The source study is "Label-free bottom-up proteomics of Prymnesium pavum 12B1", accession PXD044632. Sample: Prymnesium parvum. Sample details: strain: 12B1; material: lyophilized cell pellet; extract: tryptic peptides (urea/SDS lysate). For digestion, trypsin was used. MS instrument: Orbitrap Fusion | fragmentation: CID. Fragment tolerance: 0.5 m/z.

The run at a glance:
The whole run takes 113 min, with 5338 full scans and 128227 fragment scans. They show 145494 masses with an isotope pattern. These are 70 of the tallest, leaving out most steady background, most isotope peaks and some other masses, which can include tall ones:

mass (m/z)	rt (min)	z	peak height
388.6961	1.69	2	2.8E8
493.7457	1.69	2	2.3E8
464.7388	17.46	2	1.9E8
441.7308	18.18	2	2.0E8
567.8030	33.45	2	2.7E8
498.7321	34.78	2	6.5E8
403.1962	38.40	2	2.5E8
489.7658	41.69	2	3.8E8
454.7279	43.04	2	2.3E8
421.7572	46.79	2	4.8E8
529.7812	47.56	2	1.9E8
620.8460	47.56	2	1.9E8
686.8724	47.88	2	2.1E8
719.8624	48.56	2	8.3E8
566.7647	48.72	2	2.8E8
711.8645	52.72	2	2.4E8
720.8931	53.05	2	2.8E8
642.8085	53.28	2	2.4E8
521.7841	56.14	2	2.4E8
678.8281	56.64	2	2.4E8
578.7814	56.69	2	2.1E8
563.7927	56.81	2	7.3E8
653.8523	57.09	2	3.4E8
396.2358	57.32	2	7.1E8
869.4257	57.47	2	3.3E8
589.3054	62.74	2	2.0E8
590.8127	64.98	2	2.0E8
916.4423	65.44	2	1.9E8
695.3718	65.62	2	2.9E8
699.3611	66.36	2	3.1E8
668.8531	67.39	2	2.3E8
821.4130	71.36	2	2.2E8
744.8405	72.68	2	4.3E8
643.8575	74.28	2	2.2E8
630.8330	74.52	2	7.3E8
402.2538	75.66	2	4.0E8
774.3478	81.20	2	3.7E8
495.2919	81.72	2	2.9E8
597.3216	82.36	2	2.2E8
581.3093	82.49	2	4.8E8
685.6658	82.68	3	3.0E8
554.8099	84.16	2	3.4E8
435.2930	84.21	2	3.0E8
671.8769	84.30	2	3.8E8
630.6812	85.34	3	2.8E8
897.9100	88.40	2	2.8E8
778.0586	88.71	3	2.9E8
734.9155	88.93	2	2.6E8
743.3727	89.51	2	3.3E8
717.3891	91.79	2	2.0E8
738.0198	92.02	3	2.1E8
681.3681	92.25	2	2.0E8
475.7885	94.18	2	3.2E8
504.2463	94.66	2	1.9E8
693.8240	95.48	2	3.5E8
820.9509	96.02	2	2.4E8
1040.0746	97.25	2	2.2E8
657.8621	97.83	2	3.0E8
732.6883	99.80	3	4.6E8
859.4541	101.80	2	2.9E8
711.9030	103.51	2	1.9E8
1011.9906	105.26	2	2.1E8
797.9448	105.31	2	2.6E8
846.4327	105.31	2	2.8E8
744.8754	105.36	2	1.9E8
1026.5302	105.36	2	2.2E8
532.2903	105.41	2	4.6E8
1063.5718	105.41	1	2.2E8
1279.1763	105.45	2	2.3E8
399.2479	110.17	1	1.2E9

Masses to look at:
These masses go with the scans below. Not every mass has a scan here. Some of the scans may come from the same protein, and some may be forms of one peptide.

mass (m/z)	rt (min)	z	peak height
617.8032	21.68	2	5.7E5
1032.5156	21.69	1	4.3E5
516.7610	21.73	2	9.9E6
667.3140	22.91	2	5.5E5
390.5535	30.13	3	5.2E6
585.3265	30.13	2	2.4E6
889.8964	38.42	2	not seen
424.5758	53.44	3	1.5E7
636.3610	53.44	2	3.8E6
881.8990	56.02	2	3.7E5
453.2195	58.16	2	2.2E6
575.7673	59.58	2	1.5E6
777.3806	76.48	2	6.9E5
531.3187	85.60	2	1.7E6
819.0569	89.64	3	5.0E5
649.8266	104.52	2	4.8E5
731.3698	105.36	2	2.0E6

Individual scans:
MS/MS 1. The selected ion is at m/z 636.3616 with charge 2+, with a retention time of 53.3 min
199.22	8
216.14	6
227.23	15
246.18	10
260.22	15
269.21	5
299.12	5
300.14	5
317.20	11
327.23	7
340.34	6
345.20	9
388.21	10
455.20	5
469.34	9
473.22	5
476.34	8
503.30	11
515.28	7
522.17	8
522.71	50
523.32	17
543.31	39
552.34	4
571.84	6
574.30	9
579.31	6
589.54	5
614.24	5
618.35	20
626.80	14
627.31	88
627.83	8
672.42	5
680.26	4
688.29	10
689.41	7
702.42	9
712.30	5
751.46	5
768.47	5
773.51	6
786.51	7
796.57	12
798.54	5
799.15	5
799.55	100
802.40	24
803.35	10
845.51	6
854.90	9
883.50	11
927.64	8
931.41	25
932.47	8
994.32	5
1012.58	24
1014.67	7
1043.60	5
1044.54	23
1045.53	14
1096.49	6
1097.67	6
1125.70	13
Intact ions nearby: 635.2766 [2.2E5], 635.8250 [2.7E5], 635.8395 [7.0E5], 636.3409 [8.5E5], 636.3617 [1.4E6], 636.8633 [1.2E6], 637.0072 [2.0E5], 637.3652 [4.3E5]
Annotation: y2 +IK = 260.22, y4 +SE = 476.34, y5 +L = 589.54, y6 +L = 702.42, y7 +P = 799.55, y8 +K = 927.64, y9 +S = 1014.67, y10²⁺ +A = 543.31, b4 = 345.20, b5 +K = 473.22, b8 +PLL = 796.57, b9 +S = 883.50, b10 +E = 1012.58, b11 +I = 1125.70, b4-H2O = 327.23, b5-H2O = 455.20, b6-H2O = 552.34, a4 = 317.20, a8 = 768.47, precursor-H2O²⁺ = 627.31
Peptide matches:
- ADASKPLLSEIK, probability 99%
From: Uncharacterized protein (AB1Y20_012916, A0AB34IMQ0)

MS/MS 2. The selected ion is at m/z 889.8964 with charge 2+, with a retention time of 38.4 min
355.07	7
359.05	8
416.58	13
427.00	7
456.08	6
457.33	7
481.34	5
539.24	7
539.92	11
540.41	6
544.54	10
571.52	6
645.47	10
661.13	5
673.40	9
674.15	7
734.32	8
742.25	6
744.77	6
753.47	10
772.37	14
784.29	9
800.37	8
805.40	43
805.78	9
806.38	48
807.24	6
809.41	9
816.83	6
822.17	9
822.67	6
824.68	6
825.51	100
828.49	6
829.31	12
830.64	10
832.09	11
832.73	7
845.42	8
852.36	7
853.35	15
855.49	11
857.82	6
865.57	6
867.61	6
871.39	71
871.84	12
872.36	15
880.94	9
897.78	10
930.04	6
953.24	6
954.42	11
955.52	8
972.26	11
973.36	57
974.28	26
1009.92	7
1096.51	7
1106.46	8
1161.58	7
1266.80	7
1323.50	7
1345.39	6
Annotation: y5 = 645.47, y14²⁺ = 784.29, b3 +NPM[Oxidation] = 359.05, b6 +SNI = 673.40, b7-H2O = 742.25, b8-H2O = 829.31, precursor-H2O²⁺ = 880.94
Peptide matches:
- NPM[Oxidation]SNISSASEENVQR, probability 90%
From: Methyltransferase domain-containing protein (AB1Y20_002631, A0AB34JBR0)

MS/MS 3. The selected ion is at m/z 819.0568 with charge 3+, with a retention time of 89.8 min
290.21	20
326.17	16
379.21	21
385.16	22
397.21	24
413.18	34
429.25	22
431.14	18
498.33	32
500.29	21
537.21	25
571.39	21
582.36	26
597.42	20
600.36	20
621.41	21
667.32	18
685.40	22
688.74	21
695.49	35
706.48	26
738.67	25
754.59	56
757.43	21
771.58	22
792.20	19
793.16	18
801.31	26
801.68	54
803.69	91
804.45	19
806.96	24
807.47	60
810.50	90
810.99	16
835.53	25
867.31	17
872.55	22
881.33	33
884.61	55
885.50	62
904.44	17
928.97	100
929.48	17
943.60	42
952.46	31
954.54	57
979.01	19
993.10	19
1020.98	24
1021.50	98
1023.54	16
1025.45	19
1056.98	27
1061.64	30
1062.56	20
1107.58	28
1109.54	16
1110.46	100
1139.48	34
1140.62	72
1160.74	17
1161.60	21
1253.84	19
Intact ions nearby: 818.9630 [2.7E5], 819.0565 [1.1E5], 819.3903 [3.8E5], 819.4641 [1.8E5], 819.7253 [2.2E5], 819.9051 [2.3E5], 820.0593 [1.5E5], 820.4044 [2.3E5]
Annotation: -
Peptide matches: no peptide assigned

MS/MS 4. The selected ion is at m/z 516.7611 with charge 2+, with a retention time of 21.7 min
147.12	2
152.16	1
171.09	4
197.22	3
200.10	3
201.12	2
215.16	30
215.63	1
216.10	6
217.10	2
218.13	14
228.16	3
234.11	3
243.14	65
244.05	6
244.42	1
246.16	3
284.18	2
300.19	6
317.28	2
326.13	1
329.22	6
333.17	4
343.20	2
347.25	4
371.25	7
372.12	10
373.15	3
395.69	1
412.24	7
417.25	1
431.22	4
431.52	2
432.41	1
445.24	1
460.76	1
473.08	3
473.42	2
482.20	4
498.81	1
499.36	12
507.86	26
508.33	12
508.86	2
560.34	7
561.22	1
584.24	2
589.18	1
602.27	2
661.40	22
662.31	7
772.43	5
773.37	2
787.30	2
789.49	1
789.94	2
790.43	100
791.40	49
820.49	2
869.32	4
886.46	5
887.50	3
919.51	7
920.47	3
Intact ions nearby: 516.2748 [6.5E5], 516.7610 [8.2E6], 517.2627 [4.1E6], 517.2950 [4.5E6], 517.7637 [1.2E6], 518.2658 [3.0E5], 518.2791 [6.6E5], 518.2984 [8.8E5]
Annotation: y1 +K = 147.12, y2 +V = 246.16, y3 +A = 317.28, y4 +N = 431.22, y5 +E = 560.34, y6 +T = 661.40, y7 +E = 790.43, y8 +E = 919.51, b2 +LE = 243.14, b3 +E = 372.12, b5 +TE = 602.27, b7 +NA = 787.30, b8 +V = 886.46, y2-H2O = 228.16, y3-NH3 = 300.19, y7-H2O = 772.43, a2 = 215.16, precursor-H2O²⁺ = 507.86, b3 iso1 = 373.15, y5 iso1 = 561.22, y6 iso1 = 662.31, y7 iso1 = 791.40, b8 iso1 = 887.50, y8 iso1 = 920.47
Peptide matches:
- LEETENAVK, probability 99%
From: Uncharacterized protein (AB1Y20_012916, A0AB34IMQ0)

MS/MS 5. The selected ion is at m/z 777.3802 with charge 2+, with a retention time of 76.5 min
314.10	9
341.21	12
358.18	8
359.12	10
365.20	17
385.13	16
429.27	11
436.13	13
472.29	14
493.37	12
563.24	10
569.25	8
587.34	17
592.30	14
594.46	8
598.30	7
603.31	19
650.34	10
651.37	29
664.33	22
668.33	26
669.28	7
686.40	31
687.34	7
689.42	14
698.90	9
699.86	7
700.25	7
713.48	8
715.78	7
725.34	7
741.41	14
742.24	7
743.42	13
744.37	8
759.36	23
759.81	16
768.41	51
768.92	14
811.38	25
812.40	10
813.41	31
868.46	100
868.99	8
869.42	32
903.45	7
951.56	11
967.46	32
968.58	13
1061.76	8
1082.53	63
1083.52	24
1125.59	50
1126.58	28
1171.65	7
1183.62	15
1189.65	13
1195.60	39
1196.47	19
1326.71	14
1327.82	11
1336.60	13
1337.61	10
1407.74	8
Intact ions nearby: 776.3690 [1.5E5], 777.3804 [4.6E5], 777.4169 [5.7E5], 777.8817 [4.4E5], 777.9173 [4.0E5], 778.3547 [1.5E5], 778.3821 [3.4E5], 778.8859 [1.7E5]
Annotation: y3 +FAK = 365.20, y4 +A = 436.13, y5 +G = 493.37, y6 +T = 594.46, y7 +G = 651.37, y8 +C[Carbamidomethyl] = 811.38, y9 +G = 868.46, y10 +V = 967.46, y11 +D = 1082.53, y12 +L = 1195.60, y12²⁺ = 598.30, b4 = 359.12, b5 +L = 472.29, b6 +D = 587.34, b7 +V = 686.40, b8 +G = 743.42, b9 +C[Carbamidomethyl] = 903.45, b13 = 1189.65, b14 +F = 1336.60, b15 +A = 1407.74, b4-H2O = 341.21, b6-H2O = 569.25, b7-H2O = 668.33, b8-H2O = 725.34, b13-H2O = 1171.65, precursor-H2O²⁺ = 768.41, b7-H2O iso1 = 669.28, b7 iso1 = 687.34, b8 iso1 = 744.37, y8 iso1 = 812.40, y10 iso1 = 968.58, y11 iso1 = 1083.52, y12 iso1 = 1196.47, b14 iso1 = 1337.61
Peptide matches:
- ASTVLDVGC[Carbamidomethyl]GTGAFAK, probability 99%
From: Methyltransferase domain-containing protein (AB1Y20_002631, A0AB34JBR0)

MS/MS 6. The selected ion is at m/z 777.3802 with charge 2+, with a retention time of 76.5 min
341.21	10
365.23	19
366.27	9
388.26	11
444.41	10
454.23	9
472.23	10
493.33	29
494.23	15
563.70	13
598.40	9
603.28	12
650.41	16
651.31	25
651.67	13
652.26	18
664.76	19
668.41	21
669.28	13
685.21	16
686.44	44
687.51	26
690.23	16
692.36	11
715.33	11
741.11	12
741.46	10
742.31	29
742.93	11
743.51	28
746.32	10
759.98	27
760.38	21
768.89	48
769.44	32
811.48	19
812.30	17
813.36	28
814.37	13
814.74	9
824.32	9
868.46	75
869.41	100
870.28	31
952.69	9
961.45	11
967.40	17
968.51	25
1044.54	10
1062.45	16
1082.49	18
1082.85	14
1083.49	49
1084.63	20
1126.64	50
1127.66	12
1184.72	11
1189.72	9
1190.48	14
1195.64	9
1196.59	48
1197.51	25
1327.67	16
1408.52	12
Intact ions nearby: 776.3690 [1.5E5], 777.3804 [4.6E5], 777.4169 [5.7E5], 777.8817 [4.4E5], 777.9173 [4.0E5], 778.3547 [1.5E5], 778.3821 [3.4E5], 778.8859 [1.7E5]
The same precursor as scan 5 and at about the same time. Shared peaks include that scan's y5, y7, y8, y9, y10, y11, y12 and y12²⁺.
Annotation: y3 +FAK = 365.23, y5 +GA = 493.33, y7 +GT = 651.31, y8 +C[Carbamidomethyl] = 811.48, y9 +G = 868.46, y10 +V = 967.40, y11 +D = 1082.49, y12 +L = 1195.64, y12²⁺ = 598.40, b5 = 472.23, b7 +DV = 686.44, b13 = 1189.72, b4-H2O = 341.21, b5-H2O = 454.23, b7-H2O = 668.41, a5 = 444.41, b7 iso1 = 687.51
Peptide matches:
- ASTVLDVGC[Carbamidomethyl]GTGAFAK, probability 99%
From: Methyltransferase domain-containing protein (AB1Y20_002631, A0AB34JBR0)

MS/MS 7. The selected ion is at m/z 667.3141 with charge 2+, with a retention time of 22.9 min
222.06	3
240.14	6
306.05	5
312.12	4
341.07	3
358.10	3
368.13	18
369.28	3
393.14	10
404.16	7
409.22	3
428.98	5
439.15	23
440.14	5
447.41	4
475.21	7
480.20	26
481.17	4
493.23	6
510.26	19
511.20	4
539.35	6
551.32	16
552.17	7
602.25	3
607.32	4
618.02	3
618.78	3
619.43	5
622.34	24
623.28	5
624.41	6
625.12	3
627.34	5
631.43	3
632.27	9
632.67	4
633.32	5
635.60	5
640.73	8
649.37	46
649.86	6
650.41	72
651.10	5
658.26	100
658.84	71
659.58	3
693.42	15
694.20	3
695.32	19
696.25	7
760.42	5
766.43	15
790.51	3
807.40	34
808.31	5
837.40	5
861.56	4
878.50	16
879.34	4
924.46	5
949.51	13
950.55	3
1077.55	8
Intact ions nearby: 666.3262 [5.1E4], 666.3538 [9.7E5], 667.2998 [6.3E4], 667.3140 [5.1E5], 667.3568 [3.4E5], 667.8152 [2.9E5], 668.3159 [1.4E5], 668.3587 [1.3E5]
Annotation: y2 +MR = 306.05, y3 +S = 393.14, y4 +S = 480.20, y5 +A = 551.32, y6 +A = 622.34, y7 +A = 693.42, y8 +N = 807.40, y9 +A = 878.50, y10 +A = 949.51, y11 +Q = 1077.55, y11²⁺ = 539.35, b2-NH3 = 240.14, b3-NH3 = 368.13, b4-NH3 = 439.15, b5-NH3 = 510.26, b6-NH3 = 624.41, b7-NH3 = 695.32, b8-NH3 = 766.43, b9-NH3 = 837.40, b10-NH3 = 924.46, precursor-H2O²⁺ = 658.26, b3-NH3 iso1 = 369.28, b4-NH3 iso1 = 440.14, y4 iso1 = 481.17, b5-NH3 iso1 = 511.20, y5 iso1 = 552.17, b7-NH3 iso1 = 696.25, y8 iso1 = 808.31, y9 iso1 = 879.34, y10 iso1 = 950.55
Peptide matches:
- QQQAANAAASSMR, probability 99%
From: ODAD1 central coiled coil region domain-containing protein (AB1Y20_016519, A0AB34ICV5)

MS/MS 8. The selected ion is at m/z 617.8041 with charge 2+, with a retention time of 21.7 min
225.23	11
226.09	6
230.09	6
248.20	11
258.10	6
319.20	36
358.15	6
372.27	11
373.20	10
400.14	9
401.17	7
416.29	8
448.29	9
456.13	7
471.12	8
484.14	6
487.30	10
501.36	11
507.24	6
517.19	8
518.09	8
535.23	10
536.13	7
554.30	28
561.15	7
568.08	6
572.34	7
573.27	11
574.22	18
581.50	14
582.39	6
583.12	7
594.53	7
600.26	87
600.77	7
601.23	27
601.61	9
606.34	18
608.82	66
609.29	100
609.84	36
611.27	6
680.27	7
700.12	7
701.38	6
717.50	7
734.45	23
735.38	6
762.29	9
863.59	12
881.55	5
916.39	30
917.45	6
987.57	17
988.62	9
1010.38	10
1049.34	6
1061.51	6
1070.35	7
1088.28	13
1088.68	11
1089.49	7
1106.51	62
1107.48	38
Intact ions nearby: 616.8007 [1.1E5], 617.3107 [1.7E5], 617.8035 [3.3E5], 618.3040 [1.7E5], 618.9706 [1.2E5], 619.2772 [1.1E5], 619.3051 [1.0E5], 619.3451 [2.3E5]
Annotation: y2 +TK = 248.20, y3 +A = 319.20, y4 +E = 448.29, y5 +S = 535.23, y6 +A = 606.34, y7 +Q = 734.45, y8 +E = 863.59, y10 +GW = 1106.51, b3 +KGW = 372.27, b4 +E = 501.36, b8 = 916.39, b9 +A = 987.57, b10 +T = 1088.68, y2-H2O = 230.09, y7-NH3 = 717.50, b4-NH3 = 484.14, b5-H2O = 611.27, precursor-H2O²⁺ = 609.29, y7 iso1 = 735.38, b8 iso1 = 917.45, b9 iso1 = 988.62, y10 iso1 = 1107.48
Peptide matches:
- KGWEQASEATK, probability 99%
From: Uncharacterized protein (AB1Y20_010746, A0AB34ITN7)

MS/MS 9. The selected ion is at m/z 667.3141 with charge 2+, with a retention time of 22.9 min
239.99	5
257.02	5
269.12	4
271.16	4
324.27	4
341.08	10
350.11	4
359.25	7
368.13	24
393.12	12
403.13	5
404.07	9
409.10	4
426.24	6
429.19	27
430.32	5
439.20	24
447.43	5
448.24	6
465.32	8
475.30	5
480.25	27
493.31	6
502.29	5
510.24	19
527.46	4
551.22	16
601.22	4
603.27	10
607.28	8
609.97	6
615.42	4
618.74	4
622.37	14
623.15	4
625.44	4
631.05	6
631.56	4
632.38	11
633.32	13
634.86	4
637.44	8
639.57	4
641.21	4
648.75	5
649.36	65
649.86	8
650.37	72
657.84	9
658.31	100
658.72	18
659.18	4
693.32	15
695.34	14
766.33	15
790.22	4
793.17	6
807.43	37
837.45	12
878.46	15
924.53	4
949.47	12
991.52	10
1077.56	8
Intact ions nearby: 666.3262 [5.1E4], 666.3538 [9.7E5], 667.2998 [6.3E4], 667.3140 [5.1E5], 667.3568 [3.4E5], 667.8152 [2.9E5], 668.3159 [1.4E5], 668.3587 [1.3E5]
Same precursor as scan 7 and at about the same time. Shared peaks include scan 7's y4, y5, y6, y7, y8, y9, y10 and y11.
Annotation: y3 +SMR = 393.12, y4 +S = 480.25, y5 +A = 551.22, y6 +A = 622.37, y7 +A = 693.32, y8 +N = 807.43, y9 +A = 878.46, y10 +A = 949.47, y10²⁺ = 475.30, y11 +Q = 1077.56, y12²⁺ +Q = 603.27, b2 +QQ = 257.02, b6 = 641.21, b3-NH3 = 368.13, b4-NH3 = 439.20, b5-NH3 = 510.24, b7-NH3 = 695.34, b8-NH3 = 766.33, b9-NH3 = 837.45, b10-NH3 = 924.53, precursor-H2O²⁺ = 658.31
Peptide matches:
- QQQAANAAASSMR, probability 99%
From: ODAD1 central coiled coil region domain-containing protein (AB1Y20_016519, A0AB34ICV5)

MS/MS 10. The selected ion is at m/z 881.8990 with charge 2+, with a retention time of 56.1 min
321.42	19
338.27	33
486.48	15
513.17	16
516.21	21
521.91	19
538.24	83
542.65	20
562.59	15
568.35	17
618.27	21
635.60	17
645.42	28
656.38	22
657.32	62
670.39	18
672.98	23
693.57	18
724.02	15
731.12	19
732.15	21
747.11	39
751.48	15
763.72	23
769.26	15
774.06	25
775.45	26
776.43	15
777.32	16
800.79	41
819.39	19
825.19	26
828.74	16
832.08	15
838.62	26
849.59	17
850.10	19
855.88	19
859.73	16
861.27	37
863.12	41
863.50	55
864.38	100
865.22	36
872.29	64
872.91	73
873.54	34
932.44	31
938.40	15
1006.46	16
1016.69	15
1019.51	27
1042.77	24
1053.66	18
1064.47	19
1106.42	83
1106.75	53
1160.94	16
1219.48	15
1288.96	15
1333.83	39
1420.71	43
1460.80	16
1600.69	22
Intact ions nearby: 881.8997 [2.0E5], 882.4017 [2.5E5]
Annotation: y5 = 645.42, y7 +SE = 861.27, y8 +A = 932.44, y9 +S = 1019.51, y10 +S = 1106.42, y11 +I = 1219.48, y12 +N = 1333.83, y13 +S = 1420.71, y15²⁺ +PM = 825.19, b6 = 657.32, b14 = 1460.80, y4 or a5 = 516.21, precursor-H2O²⁺ = 872.91
Peptide matches:
- NPMSNISSASEENVQR, probability 99%
From: Methyltransferase domain-containing protein (AB1Y20_002631, A0AB34JBR0)

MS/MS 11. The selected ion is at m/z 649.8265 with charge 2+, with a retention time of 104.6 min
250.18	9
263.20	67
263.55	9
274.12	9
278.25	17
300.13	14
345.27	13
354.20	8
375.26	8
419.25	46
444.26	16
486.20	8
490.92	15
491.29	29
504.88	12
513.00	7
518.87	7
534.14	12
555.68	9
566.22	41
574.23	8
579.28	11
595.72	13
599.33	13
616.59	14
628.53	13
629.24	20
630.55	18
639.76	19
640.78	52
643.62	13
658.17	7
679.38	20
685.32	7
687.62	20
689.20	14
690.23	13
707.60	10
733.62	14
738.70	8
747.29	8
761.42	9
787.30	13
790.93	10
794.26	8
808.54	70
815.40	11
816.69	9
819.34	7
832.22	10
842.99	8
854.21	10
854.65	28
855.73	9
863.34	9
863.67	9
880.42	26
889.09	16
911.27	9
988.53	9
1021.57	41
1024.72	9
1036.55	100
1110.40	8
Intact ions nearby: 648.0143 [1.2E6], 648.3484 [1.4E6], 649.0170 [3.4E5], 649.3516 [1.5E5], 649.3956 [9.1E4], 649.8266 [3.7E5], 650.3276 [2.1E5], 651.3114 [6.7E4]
Annotation: y2 +PF = 263.20, y3 +R = 419.25, y4 +F = 566.22, y5 +L = 679.38, y6 +E = 808.54, y8 +NV = 1021.57, b2 +NY = 278.25, b4 +NV = 491.29, b7 +ELF = 880.42, b8 +R = 1036.55, b8²⁺ = 518.87, b7-NH3 = 863.34, a2 = 250.18, precursor-H2O²⁺ = 640.78
Peptide matches:
- NYNVELFRPF, probability 99%
From: Uncharacterized protein (AB1Y20_012916, A0AB34IMQ0)

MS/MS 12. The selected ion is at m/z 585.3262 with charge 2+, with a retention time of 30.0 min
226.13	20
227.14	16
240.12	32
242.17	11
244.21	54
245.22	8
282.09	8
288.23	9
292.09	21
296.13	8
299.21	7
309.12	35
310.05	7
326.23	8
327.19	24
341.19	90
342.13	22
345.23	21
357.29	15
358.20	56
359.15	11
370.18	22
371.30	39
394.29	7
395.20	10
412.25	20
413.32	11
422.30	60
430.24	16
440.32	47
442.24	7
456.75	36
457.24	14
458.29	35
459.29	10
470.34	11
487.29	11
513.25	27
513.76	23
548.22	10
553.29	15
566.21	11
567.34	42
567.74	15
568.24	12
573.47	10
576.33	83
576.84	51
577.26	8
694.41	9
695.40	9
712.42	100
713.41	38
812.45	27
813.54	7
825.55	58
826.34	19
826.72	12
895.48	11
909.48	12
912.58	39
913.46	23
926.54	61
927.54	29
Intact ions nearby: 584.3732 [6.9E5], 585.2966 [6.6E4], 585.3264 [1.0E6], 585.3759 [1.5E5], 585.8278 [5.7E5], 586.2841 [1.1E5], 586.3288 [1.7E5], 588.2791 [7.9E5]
Annotation: y2 +PK = 244.21, y3 +N = 358.20, y4 +E = 487.29, y6 +KP = 712.42, y7 +L = 825.55, y8 +S = 912.58, y8²⁺ = 456.75, b4 = 345.23, b5 +L = 458.29, b8 +KPE = 812.45, b9 +N = 926.54, y2-H2O = 226.13, y6-H2O = 694.41, y8-NH3 = 895.48, b3-H2O = 240.12, b4-H2O = 327.19, b5-H2O = 440.32, b9-NH3 = 909.48, precursor-H2O²⁺ = 576.33, y3 iso1 = 359.15, b5 iso1 = 459.29, y6 iso1 = 713.41, b8 iso1 = 813.54, y8 iso1 = 913.46, b9 iso1 = 927.54
Peptide matches:
- GSLSLKPENPK, probability 99%
From: Uncharacterized protein (AB1Y20_012916, A0AB34IMQ0)

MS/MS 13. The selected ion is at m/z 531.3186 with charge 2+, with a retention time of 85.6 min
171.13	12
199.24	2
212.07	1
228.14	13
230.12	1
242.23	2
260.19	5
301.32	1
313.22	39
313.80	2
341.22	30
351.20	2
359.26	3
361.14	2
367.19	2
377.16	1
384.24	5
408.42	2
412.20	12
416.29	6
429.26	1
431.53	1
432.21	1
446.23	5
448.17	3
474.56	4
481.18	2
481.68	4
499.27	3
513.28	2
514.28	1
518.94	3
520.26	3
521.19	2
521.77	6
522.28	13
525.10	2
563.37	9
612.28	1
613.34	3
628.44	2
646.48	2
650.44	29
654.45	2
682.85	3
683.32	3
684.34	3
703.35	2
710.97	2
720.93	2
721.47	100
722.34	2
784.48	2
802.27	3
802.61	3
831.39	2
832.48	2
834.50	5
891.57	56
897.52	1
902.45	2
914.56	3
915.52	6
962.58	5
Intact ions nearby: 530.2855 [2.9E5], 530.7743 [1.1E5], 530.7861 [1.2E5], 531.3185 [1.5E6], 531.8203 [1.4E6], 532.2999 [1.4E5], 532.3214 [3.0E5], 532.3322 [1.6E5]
Annotation: y2 +LK = 260.19, y3 +V = 359.26, y4 +G = 416.29, y5 +F = 563.37, y6 +S = 650.44, y7 +A = 721.47, y8 +I = 834.50, y9 +G = 891.57, y9²⁺ = 446.23, y10 +A = 962.58, b2 +VA = 171.13, b3 +G = 228.14, b4 +I = 341.22, b5 +A = 412.20, b6 +S = 499.27, b8 +FG = 703.35, b10 +VL = 915.52, a4 = 313.22, a5 = 384.24, precursor-H2O²⁺ = 522.28, y7 iso1 = 722.34
Peptide matches:
- VAGIASFGVLK, probability 99%
From: Uncharacterized protein (AB1Y20_010746, A0AB34ITN7)

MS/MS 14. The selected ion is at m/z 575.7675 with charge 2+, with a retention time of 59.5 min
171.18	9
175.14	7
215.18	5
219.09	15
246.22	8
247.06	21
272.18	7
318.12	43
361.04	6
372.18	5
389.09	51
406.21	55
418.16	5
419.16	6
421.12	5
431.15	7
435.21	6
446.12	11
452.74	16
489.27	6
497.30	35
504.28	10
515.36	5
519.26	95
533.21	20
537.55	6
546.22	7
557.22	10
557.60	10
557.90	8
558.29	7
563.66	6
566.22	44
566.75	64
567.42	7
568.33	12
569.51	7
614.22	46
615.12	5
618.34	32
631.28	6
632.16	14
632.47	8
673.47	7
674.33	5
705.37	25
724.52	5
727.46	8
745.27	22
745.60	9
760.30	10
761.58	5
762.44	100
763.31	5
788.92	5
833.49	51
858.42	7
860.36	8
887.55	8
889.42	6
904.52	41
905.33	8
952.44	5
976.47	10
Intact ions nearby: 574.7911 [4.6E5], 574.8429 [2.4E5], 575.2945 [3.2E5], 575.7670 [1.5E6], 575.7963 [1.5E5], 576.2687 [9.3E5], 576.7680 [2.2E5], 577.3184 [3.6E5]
Annotation: y1 +R = 175.14, y2 +A = 246.22, y3 +C[Carbamidomethyl] = 406.21, y4 +L = 519.26, y5 +V = 618.34, y6 +S = 705.37, y7 +G = 762.44, y8 +A = 833.49, y9 +A = 904.52, y9²⁺ = 452.74, b2 +DM = 247.06, b3 +A = 318.12, b4 +A = 389.09, b5 +G = 446.12, b6 +S = 533.21, b7 +V = 632.16, b8 +L = 745.27, b10 +C[Carbamidomethyl]A = 976.47, b7-H2O = 614.22, b8-H2O = 727.46, a2 = 219.09, a5 = 418.16, precursor-H2O²⁺ = 566.75, b7-H2O iso1 = 615.12, y7 iso1 = 763.31
Peptide matches:
- DMAAGSVLC[Carbamidomethyl]AR, probability 99%
From: proline--tRNA ligase (AB1Y20_020941, A0AB34JKN1)

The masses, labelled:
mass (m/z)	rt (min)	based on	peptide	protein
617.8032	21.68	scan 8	KGWEQASEATK	Uncharacterized protein (A0AB34ITN7)
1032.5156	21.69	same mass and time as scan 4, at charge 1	LEETENAVK	Uncharacterized protein (A0AB34IMQ0)
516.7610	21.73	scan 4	LEETENAVK	Uncharacterized protein (A0AB34IMQ0)
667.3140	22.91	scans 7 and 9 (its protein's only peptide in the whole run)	QQQAANAAASSMR	ODAD1 central coiled coil region domain-containing protein (A0AB34ICV5) (rests on one peptide)
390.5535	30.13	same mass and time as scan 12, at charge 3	GSLSLKPENPK	Uncharacterized protein (A0AB34IMQ0)
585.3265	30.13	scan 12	GSLSLKPENPK	Uncharacterized protein (A0AB34IMQ0)
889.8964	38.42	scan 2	NPM[Oxidation]SNISSASEENVQR	Methyltransferase domain-containing protein (A0AB34JBR0)
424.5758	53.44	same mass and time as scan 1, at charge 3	ADASKPLLSEIK	Uncharacterized protein (A0AB34IMQ0)
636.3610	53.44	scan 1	ADASKPLLSEIK	Uncharacterized protein (A0AB34IMQ0)
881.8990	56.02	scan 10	NPMSNISSASEENVQR	Methyltransferase domain-containing protein (A0AB34JBR0)
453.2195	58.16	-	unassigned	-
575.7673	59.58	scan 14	DMAAGSVLC[Carbamidomethyl]AR	proline--tRNA ligase (A0AB34JKN1)
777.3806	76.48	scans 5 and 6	ASTVLDVGC[Carbamidomethyl]GTGAFAK	Methyltransferase domain-containing protein (A0AB34JBR0)
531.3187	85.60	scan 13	VAGIASFGVLK	Uncharacterized protein (A0AB34ITN7)
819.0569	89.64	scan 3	unassigned	-
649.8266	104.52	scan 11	NYNVELFRPF	Uncharacterized protein (A0AB34IMQ0)
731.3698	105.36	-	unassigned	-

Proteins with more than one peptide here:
- Scans 1, 4, 11 and 12: 4 peptides of Uncharacterized protein (AB1Y20_012916, A0AB34IMQ0). These scans cover residues 67-75, 92-101 and 104-126 of its 254 residues.
- Scans 2, 5, 6 and 10: 2 peptides of Methyltransferase domain-containing protein (AB1Y20_002631, A0AB34JBR0). These scans cover residues 76-91 and 273-288 of its 325 residues.
- Scans 8 and 13: 2 peptides of Uncharacterized protein (AB1Y20_010746, A0AB34ITN7). These scans cover residues 95-105 and 198-208 of its 249 residues.